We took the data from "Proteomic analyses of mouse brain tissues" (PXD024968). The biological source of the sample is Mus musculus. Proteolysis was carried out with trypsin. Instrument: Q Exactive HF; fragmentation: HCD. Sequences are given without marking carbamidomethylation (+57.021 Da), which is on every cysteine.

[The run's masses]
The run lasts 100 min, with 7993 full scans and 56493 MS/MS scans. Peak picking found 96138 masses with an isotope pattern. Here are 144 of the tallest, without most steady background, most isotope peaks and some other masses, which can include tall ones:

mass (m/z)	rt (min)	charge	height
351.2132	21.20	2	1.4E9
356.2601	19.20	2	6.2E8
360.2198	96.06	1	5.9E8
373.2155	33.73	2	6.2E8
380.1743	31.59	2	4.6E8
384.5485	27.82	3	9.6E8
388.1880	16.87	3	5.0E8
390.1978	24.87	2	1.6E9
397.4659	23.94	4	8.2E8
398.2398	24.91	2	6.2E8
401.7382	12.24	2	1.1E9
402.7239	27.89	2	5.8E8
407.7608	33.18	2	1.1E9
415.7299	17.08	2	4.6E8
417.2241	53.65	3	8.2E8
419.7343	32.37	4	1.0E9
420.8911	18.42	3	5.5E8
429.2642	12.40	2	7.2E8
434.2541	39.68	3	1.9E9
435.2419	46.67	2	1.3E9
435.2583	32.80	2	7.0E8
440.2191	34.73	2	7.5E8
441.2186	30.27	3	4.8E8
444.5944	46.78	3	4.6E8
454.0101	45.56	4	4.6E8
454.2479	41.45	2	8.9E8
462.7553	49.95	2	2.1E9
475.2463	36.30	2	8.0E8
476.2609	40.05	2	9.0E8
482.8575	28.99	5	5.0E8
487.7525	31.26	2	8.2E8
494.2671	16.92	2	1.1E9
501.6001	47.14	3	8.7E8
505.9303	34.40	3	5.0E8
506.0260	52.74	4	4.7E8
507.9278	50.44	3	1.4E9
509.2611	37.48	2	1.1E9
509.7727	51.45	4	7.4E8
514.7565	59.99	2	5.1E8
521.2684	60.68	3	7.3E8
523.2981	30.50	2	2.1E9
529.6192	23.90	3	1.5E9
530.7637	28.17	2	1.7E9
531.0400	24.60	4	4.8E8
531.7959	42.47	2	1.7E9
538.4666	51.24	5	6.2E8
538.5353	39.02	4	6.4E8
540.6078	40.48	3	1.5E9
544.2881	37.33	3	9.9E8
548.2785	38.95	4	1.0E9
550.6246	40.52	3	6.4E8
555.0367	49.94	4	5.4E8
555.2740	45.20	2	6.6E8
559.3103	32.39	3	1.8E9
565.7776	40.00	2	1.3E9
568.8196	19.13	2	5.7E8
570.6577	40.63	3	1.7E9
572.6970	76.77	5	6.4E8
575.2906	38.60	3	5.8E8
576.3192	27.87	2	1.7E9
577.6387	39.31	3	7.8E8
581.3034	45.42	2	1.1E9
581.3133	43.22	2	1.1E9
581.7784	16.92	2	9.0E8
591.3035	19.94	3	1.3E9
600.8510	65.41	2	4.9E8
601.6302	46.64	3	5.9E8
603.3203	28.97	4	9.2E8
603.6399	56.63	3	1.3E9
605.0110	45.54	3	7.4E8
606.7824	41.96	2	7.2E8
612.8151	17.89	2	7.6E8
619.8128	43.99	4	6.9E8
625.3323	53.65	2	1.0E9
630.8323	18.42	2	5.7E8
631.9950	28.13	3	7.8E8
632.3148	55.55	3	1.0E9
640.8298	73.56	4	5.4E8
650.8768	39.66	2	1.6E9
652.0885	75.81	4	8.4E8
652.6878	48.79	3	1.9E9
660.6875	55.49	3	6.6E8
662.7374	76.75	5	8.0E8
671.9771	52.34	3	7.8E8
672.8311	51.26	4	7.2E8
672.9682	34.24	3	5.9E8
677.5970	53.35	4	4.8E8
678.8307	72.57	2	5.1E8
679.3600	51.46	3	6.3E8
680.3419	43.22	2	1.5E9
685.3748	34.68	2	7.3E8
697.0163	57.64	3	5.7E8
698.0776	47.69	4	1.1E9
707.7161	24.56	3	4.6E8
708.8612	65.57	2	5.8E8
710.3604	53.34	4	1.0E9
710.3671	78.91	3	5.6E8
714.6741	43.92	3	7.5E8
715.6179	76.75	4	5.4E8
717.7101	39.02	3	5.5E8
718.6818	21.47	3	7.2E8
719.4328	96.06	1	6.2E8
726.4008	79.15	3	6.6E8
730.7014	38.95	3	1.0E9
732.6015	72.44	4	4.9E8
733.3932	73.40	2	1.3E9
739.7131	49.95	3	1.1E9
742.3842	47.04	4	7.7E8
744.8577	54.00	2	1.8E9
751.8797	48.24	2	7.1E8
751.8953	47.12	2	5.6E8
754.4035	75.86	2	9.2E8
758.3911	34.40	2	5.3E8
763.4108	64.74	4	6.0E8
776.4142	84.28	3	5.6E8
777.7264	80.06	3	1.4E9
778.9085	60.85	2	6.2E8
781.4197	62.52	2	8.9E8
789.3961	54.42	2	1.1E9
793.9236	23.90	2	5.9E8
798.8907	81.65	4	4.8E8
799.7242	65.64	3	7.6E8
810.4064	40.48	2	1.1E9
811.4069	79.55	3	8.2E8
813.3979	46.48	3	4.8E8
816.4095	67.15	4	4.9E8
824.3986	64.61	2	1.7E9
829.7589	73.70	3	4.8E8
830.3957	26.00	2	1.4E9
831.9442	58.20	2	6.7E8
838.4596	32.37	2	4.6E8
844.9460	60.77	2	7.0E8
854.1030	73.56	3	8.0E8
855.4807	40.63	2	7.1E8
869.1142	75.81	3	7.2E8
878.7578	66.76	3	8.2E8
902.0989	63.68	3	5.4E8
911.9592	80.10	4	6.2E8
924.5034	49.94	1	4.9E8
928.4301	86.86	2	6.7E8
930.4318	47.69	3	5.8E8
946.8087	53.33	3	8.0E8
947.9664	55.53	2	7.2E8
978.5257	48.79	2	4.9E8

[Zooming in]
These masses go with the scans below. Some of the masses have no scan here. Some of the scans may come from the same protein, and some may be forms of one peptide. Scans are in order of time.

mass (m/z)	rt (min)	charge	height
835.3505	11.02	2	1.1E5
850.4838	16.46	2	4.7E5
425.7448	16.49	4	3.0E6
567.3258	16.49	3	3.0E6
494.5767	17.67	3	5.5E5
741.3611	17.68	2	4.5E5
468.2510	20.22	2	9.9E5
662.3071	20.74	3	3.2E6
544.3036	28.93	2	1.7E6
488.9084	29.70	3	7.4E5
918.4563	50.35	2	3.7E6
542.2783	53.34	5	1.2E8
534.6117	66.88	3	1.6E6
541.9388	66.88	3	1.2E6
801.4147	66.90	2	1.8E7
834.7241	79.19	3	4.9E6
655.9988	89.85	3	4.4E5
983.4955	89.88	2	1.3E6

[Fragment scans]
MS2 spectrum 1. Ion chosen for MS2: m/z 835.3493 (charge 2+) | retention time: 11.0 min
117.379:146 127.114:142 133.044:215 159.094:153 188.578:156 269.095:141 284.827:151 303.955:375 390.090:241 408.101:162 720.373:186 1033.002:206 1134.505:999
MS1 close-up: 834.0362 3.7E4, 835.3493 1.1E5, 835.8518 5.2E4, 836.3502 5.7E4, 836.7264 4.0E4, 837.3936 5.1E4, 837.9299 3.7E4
Fragment matches:
133.044 → a1
390.090 → b3-H2O
408.101 → b3
1134.505 → y10
Sequences that fit:
1. CSCKPGVMGDKCDR	tentative

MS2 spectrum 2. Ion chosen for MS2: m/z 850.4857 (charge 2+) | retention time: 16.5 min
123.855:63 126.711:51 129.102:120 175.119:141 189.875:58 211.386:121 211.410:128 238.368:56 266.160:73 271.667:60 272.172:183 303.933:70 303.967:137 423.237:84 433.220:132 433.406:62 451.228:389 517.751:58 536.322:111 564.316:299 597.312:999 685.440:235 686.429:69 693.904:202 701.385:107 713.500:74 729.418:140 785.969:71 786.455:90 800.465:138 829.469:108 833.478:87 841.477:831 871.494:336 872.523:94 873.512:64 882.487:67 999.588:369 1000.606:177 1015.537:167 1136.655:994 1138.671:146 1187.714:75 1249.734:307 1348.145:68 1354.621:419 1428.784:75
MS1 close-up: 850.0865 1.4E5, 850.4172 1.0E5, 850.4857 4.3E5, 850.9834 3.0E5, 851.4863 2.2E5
Fragment matches:
175.119 → y1
266.160 → int(HK)
272.172 → y2
423.237 → a4
433.220 → b4-H2O
451.228 → b4
536.322 → a5
564.316 → b5
685.440 → y6
693.904 → y12(2+)
701.385 → b6
729.418 → y13(2+)
785.969 → y14(2+)
800.465 → y7
829.469 → b7
841.477 → parent-H2O(2+)
871.494 → y8
882.487 → b8-H2O
999.588 → y9
1015.537 → b9
1136.655 → y10
1249.734 → y11
1428.784 → b13
Sequences that fit:
1. ELAHIHKADITAKPR	confident

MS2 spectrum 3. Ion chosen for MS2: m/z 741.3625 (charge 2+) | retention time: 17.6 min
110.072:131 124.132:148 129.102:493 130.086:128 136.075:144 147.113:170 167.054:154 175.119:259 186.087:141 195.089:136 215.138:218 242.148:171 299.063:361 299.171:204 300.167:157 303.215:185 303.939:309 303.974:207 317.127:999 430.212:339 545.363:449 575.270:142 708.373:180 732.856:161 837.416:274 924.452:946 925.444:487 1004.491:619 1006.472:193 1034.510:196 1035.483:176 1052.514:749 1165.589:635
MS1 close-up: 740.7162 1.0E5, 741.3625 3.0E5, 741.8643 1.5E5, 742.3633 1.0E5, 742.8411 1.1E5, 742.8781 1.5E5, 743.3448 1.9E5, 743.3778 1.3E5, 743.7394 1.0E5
Fragment matches:
129.102 → y1-H2O
130.086 → y1-NH3
136.075 → immonium Y
147.113 → y1
186.087 → int(GQ)
242.148 → int(QL)
299.171 → int(GQL)
303.215 → y2
317.127 → b3
430.212 → b4
708.373 → y5
732.856 → parent-NH3(2+)
837.416 → y6
924.452 → y7
1034.510 → y8-H2O
1035.483 → y8-NH3
1052.514 → y8
1165.589 → y9
Sequences that fit:
1. MGQLQSENQYRK	confident

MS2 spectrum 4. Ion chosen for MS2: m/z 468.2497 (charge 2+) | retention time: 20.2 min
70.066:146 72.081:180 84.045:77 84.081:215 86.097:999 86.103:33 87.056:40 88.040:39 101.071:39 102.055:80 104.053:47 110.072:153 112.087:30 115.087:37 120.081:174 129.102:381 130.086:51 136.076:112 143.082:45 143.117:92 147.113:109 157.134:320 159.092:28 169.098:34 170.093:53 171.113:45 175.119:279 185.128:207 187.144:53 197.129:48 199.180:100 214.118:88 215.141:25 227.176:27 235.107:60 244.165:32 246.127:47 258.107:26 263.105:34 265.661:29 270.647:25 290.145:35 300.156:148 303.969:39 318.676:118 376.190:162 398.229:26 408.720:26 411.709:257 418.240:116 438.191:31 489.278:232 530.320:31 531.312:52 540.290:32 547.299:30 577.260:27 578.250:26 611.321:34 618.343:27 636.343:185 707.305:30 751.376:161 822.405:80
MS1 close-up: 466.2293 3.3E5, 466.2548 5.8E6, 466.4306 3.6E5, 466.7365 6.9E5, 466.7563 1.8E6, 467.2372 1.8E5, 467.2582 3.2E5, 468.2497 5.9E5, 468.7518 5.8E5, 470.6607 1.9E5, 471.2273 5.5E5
Fragment matches:
84.081 → immonium K-NH3
86.097 → immonium L/I
88.040 → immonium D
112.087 → immonium R-NH3
120.081 → immonium F
157.134 → a2
175.119 → y1
185.128 → b2
235.107 → int(DF-CO)
263.105 → int(DF)
290.145 → y2
300.156 → b3
318.676 → y5(2+)
376.190 → y6(2+)
411.709 → y7(2+)
418.240 → y3
489.278 → y4
636.343 → y5
751.376 → y6
822.405 → y7
Sequences that fit:
1. LADFAKDR	confident

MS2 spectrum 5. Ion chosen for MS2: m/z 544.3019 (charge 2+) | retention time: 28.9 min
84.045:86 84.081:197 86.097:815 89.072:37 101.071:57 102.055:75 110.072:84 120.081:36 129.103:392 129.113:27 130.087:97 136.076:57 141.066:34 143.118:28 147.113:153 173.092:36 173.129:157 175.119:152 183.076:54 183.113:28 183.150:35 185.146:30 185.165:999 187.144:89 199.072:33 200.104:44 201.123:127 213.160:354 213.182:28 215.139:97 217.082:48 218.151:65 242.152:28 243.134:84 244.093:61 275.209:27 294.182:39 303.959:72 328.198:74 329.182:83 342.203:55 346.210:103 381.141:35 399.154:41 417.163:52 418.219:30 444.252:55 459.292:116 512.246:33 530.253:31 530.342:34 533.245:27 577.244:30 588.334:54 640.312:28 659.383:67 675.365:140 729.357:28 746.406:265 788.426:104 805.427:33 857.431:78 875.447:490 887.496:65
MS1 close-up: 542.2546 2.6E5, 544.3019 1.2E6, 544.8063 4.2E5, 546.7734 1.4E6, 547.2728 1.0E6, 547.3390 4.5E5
Fragment matches:
84.045 → immonium E-H2O
84.081 → immonium K-NH3
86.097 → immonium L/I
101.071 → immonium Q
102.055 → immonium E
129.103 → y1-H2O
130.087 → y1-NH3
147.113 → y1
185.165 → a2
199.072 → int(SE-H2O)
200.104 → int(QA)
201.123 → y2-NH3
213.160 → b2
215.139 → int(IE-CO)
217.082 → int(SE)
218.151 → y2
242.152 → int(IQ)
243.134 → int(IE)
328.198 → y3-H2O
329.182 → y3-NH3
342.203 → b3
346.210 → y3
417.163 → int(EASE)
459.292 → y4
588.334 → y5
675.365 → y6
746.406 → y7
857.431 → y8-H2O
875.447 → y8
Sequences that fit:
1. VIEASEIQAK	confident

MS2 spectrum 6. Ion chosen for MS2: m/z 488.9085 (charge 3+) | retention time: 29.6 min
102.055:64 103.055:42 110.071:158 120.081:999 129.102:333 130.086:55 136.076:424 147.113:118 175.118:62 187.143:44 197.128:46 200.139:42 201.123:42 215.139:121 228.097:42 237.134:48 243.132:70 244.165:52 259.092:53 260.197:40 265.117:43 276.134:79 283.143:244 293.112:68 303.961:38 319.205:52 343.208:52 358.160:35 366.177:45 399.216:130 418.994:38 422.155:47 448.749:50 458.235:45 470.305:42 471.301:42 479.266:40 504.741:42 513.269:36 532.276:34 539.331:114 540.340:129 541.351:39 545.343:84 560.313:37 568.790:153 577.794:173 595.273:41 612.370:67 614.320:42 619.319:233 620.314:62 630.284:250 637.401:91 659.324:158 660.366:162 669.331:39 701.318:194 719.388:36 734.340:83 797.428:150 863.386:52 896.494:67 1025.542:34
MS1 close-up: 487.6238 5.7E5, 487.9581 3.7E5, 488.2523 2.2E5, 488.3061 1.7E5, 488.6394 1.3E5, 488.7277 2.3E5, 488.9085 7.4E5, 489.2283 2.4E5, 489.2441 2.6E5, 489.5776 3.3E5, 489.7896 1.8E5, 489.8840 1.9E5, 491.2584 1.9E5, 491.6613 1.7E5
Fragment matches:
102.055 → immonium E
110.071 → immonium H
120.081 → immonium F
129.102 → y1-H2O
130.086 → y1-NH3
136.076 → immonium Y
147.113 → y1
215.139 → int(LE-CO)
237.134 → int(VH)
243.132 → int(LE)
259.092 → int(EE)
265.117 → int(YE-CO)
283.143 → a2
293.112 → int(YE)
358.160 → int(EEV)
366.177 → int(EVH)
399.216 → y6(2+)
422.155 → int(YEE)
448.749 → y7(2+)
513.269 → y8(2+)
545.343 → y4
568.790 → y9-H2O(2+)
577.794 → y9(2+)
659.324 → y10(2+)
660.366 → y5
797.428 → y6
896.494 → y7
1025.542 → y8
Sequences that fit:
1. FYEEVHDLERK	confident

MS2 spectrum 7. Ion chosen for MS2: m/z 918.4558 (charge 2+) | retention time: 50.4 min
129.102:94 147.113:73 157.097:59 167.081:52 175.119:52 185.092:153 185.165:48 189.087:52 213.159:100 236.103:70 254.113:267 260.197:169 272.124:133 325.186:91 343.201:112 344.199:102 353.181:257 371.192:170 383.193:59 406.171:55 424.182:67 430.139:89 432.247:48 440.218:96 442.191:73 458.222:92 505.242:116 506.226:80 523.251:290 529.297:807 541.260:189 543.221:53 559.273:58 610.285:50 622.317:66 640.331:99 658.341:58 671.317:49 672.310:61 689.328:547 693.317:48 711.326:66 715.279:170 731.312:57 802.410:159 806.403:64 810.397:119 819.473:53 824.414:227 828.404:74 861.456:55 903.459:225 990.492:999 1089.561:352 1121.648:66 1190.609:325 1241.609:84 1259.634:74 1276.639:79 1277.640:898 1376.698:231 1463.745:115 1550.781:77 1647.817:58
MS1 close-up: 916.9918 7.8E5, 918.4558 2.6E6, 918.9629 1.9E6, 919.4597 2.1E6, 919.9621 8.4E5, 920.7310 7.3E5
Fragment matches:
129.102 → y1-H2O
147.113 → y1
157.097 → int(PS-CO)
167.081 → int(PS-H2O)
185.092 → int(PS)
189.087 → b2
254.113 → int(PSS-H2O)
260.197 → y2
272.124 → int(PSS)
371.192 → int(PSSV)
383.193 → int(PGDL)
430.139 → int(CPGD)
432.247 → y4
442.191 → b5-H2O
458.222 → int(PSSVS)
529.297 → y5
541.260 → b6-H2O
559.273 → b6
671.317 → y6-H2O
689.328 → y6
802.410 → y7
824.414 → y16(2+)
828.404 → b9-H2O
903.459 → y8
990.492 → y9
1089.561 → y10
1190.609 → y11
1259.634 → y12-H2O
1277.640 → y12
1376.698 → y13
1463.745 → y14
1550.781 → y15
1647.817 → y16
Sequences that fit:
1. STPSSVSTVSTICPGDLK	confident

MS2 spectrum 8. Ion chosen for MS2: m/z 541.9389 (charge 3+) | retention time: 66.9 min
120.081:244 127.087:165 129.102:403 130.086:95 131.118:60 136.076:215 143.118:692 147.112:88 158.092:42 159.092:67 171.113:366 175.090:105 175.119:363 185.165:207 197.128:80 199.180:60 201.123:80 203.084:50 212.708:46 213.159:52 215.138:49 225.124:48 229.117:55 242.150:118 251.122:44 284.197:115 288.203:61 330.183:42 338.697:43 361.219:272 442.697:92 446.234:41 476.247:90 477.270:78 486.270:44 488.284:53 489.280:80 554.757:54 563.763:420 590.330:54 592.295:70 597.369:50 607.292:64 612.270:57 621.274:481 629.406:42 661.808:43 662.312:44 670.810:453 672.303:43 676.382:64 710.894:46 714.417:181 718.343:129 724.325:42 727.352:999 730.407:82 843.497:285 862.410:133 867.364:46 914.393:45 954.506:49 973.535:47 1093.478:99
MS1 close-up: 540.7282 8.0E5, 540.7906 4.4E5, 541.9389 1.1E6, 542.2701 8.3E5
Fragment matches:
143.118 → a2
158.092 → y1-NH3
171.113 → b2
175.119 → y1
185.165 → int(VL-CO)
201.123 → int(DL-CO)
213.159 → int(VL)
229.117 → int(DL)
284.197 → b3
361.219 → y3
476.247 → y4
554.757 → y10-H2O(2+)
563.763 → y10(2+)
607.292 → y5
612.270 → y11-H2O(2+)
621.274 → y11(2+)
661.808 → y12-H2O(2+)
662.312 → y12-H2O(2+) M+1
670.810 → y12(2+)
718.343 → y13-H2O(2+)
727.352 → y13(2+)
862.410 → y8
Sequences that fit:
1. AVLVDLEPGTMDSVR plus a sodium ion in place of a proton (+21.982 Da), site not determined	fairly confident

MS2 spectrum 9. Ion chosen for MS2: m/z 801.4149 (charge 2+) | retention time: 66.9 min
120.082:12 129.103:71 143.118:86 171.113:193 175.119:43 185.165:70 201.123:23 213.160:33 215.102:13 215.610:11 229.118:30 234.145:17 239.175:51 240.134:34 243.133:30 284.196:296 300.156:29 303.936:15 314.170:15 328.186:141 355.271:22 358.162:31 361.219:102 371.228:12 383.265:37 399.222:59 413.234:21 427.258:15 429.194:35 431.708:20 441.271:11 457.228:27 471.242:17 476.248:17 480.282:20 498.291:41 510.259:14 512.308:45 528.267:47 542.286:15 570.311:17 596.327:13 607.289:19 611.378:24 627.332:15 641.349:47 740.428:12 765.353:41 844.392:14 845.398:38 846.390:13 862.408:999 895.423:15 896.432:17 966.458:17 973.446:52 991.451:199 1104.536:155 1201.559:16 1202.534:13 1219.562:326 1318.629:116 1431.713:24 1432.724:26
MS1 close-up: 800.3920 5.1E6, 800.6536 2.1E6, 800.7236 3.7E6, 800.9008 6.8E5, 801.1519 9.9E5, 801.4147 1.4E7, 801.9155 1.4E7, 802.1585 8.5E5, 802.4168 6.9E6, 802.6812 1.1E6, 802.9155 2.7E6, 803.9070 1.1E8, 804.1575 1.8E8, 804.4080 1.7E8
Compared with scan 8, the neutral mass is about 21.98 Da lighter. Recurring here: scan 8's b2, b3, y1, y3, y4, y5 and y8.
Fragment matches:
143.118 → a2
171.113 → b2
175.119 → y1
185.165 → int(VL-CO)
201.123 → int(DL-CO)
213.160 → int(VL)
215.102 → int(VD)
229.118 → int(DL)
243.133 → int(LE)
284.196 → b3
328.186 → int(LVD)
355.271 → a4
358.162 → int(DLE)
361.219 → y3
383.265 → b4
427.258 → int(VLVD)
431.708 → y8(2+)
441.271 → int(LVDL)
457.228 → int(VDLE)
476.248 → y4
480.282 → b5-H2O
498.291 → b5
607.289 → y5
611.378 → b6
765.353 → y7
844.392 → y8-H2O
862.408 → y8
973.446 → y9-H2O
991.451 → y9
1104.536 → y10
1201.559 → y11-H2O
1202.534 → y11-NH3
1219.562 → y11
1318.629 → y12
1431.713 → y13
1432.724 → y13 M+1
Sequences that fit:
1. AVLVDLEPGTMDSVR	confident

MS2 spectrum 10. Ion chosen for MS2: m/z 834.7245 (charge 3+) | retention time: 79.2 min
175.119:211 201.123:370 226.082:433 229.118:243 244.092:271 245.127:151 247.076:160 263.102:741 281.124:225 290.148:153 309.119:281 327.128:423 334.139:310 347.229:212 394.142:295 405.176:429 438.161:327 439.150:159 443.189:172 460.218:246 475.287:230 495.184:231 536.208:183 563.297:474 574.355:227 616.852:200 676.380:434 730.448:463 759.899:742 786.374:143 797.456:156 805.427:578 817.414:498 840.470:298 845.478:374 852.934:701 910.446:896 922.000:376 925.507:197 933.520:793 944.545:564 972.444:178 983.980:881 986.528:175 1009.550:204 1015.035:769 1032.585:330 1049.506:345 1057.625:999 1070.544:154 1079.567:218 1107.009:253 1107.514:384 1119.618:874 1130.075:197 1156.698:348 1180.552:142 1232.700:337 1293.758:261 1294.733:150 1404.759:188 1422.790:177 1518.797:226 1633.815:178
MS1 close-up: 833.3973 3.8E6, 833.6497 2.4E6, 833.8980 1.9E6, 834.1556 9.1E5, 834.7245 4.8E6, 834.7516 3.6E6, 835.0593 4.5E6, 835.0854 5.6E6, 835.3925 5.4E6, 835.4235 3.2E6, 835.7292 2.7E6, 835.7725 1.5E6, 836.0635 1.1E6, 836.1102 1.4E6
Fragment matches:
175.119 → y1
201.123 → int(IS)
229.118 → int(DI)
244.092 → int(ADG)
245.127 → y4-NH3(2+)
247.076 → int(DM)
263.102 → int(FD)
290.148 → b3
334.139 → int(AFD)
394.142 → int(FDM)
405.176 → b4
563.297 → y5
616.852 → y11(2+)
676.380 → y6
759.899 → y15(2+)
805.427 → y7
817.414 → y16(2+)
852.934 → y17(2+)
910.446 → y18(2+)
933.520 → y8
983.980 → y19(2+)
1032.585 → y9
1049.506 → y20(2+)
1107.009 → y21(2+)
1107.514 → y21(2+) M+1
1119.618 → y10
1180.552 → y22(2+)
1232.700 → y11
1404.759 → y13
1518.797 → y15
1633.815 → y16
Sequences that fit:
1. AAFDMFDADGGGDISVKELGTVMR	confident

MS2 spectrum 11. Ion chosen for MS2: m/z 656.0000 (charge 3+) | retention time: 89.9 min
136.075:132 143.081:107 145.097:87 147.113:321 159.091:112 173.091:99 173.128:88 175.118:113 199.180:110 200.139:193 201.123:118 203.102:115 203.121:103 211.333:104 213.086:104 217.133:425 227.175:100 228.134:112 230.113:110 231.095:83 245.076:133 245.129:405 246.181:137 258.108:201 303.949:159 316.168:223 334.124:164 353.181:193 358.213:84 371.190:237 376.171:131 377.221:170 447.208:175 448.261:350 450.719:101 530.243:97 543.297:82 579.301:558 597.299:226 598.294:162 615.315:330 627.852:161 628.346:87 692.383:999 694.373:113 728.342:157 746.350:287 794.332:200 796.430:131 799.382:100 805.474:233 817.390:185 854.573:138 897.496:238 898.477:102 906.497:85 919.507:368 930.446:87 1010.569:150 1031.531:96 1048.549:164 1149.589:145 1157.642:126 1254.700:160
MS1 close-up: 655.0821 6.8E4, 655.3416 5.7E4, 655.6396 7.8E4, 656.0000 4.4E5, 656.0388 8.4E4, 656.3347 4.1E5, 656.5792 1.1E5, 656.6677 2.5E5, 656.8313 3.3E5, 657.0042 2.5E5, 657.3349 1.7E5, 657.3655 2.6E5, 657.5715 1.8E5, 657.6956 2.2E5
Fragment matches:
145.097 → int(AT-CO)
147.113 → y1
173.091 → int(AT)
199.180 → int(II-CO)
200.139 → int(NI-CO)
203.102 → int(TE-CO)
213.086 → int(TE-H2O)
217.133 → int(PF-CO)
227.175 → int(II)
228.134 → int(NI)
230.113 → a2
231.095 → int(TE)
245.129 → int(PF)
246.181 → y2
258.108 → b2
316.168 → int(IMA)
334.124 → int(MAM)
353.181 → b3-H2O
358.213 → int(LPF)
371.190 → b3
376.171 → int(PFM)
377.221 → y3
447.208 → int(PFMA)
448.261 → y4
579.301 → y5
597.299 → b5-H2O
598.294 → b5-NH3
615.315 → b5
692.383 → y6
728.342 → b6-H2O
746.350 → b6
799.382 → b7-H2O
805.474 → y7
817.390 → b7
919.507 → y8
1031.531 → y9-NH3
1048.549 → y9
1149.589 → y10
Sequences that fit:
1. QELPFMATENIIMAMVK	confident

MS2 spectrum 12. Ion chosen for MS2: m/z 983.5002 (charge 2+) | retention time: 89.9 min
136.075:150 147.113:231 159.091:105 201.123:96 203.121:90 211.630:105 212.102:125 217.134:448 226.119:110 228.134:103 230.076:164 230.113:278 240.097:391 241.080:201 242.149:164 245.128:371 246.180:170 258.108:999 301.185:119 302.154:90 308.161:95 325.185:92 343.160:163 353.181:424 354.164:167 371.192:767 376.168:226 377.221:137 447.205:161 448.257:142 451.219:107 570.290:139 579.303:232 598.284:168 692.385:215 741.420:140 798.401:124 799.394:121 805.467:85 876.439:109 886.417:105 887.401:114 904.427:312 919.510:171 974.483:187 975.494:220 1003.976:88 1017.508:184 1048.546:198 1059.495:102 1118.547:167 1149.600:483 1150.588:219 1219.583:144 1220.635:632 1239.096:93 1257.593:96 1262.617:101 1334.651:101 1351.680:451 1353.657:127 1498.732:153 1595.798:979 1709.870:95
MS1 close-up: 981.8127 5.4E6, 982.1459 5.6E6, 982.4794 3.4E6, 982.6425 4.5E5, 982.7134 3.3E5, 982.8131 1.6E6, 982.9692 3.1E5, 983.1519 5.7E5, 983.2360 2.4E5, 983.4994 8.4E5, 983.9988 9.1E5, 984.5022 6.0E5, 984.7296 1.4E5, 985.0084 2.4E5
Same neutral mass as scan 11, at another charge and at about the same time. Shared peaks include that scan's y3, y4, y5, y6, y7, y8, y9 and y10.
Fragment matches:
147.113 → y1
217.134 → int(PF-CO)
228.134 → int(NI)
230.113 → a2
240.097 → b2-H2O
241.080 → b2-NH3
245.128 → int(PF)
246.180 → y2
258.108 → b2
302.154 → int(AMV)
353.181 → b3-H2O
354.164 → b3-NH3
371.192 → b3
376.168 → int(PFM)
377.221 → y3
447.205 → int(PFMA)
448.257 → y4
451.219 → b4-NH3
579.303 → y5
598.284 → b5-NH3
692.385 → y6
798.401 → y14(2+)
805.467 → y7
919.510 → y8
974.483 → parent-H2O(2+)
1048.546 → y9
1149.600 → y10
1220.635 → y11
1334.651 → y12-NH3
1351.680 → y12
1498.732 → y13
1595.798 → y14
Sequences that fit:
1. QELPFMATENIIMAMVK	confident

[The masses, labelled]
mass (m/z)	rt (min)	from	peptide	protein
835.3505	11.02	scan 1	CSCKPGVMGDKCDR (uncertain)	Lamc1, if the peptide is right
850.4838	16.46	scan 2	ELAHIHKADITAKPR	Mybph
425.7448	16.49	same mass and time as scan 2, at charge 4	ELAHIHKADITAKPR	Mybph
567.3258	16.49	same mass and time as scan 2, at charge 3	ELAHIHKADITAKPR	Mybph
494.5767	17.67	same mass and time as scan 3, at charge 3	MGQLQSENQYRK	Nrap
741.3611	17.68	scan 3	MGQLQSENQYRK	Nrap
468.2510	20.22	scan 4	LADFAKDR	Adsl
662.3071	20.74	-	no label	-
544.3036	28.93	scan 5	VIEASEIQAK	Selenbp1 (or a close relative)
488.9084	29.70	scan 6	FYEEVHDLERK	Nap1l4 (or a close relative)
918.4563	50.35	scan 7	STPSSVSTVSTICPGDLK	Pdlim3
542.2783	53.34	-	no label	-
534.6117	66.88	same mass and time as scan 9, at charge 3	AVLVDLEPGTMDSVR	Tubb4b (or a close relative)
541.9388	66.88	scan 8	AVLVDLEPGTMDSVR with a sodium ion in place of a proton (+21.982 Da); the site is not settled	Tubb4b (or a close relative)
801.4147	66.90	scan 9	AVLVDLEPGTMDSVR	Tubb4b (or a close relative)
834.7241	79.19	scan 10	AAFDMFDADGGGDISVKELGTVMR	Tnnc2
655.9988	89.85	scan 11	QELPFMATENIIMAMVK	Adsl
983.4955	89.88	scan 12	QELPFMATENIIMAMVK	Adsl

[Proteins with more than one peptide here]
- Scans 4, 11 and 12: 2 peptides of Adenylosuccinate lyase (Adsl, P54822). These scans cover residues 142-149 and 375-391 of its 484 residues.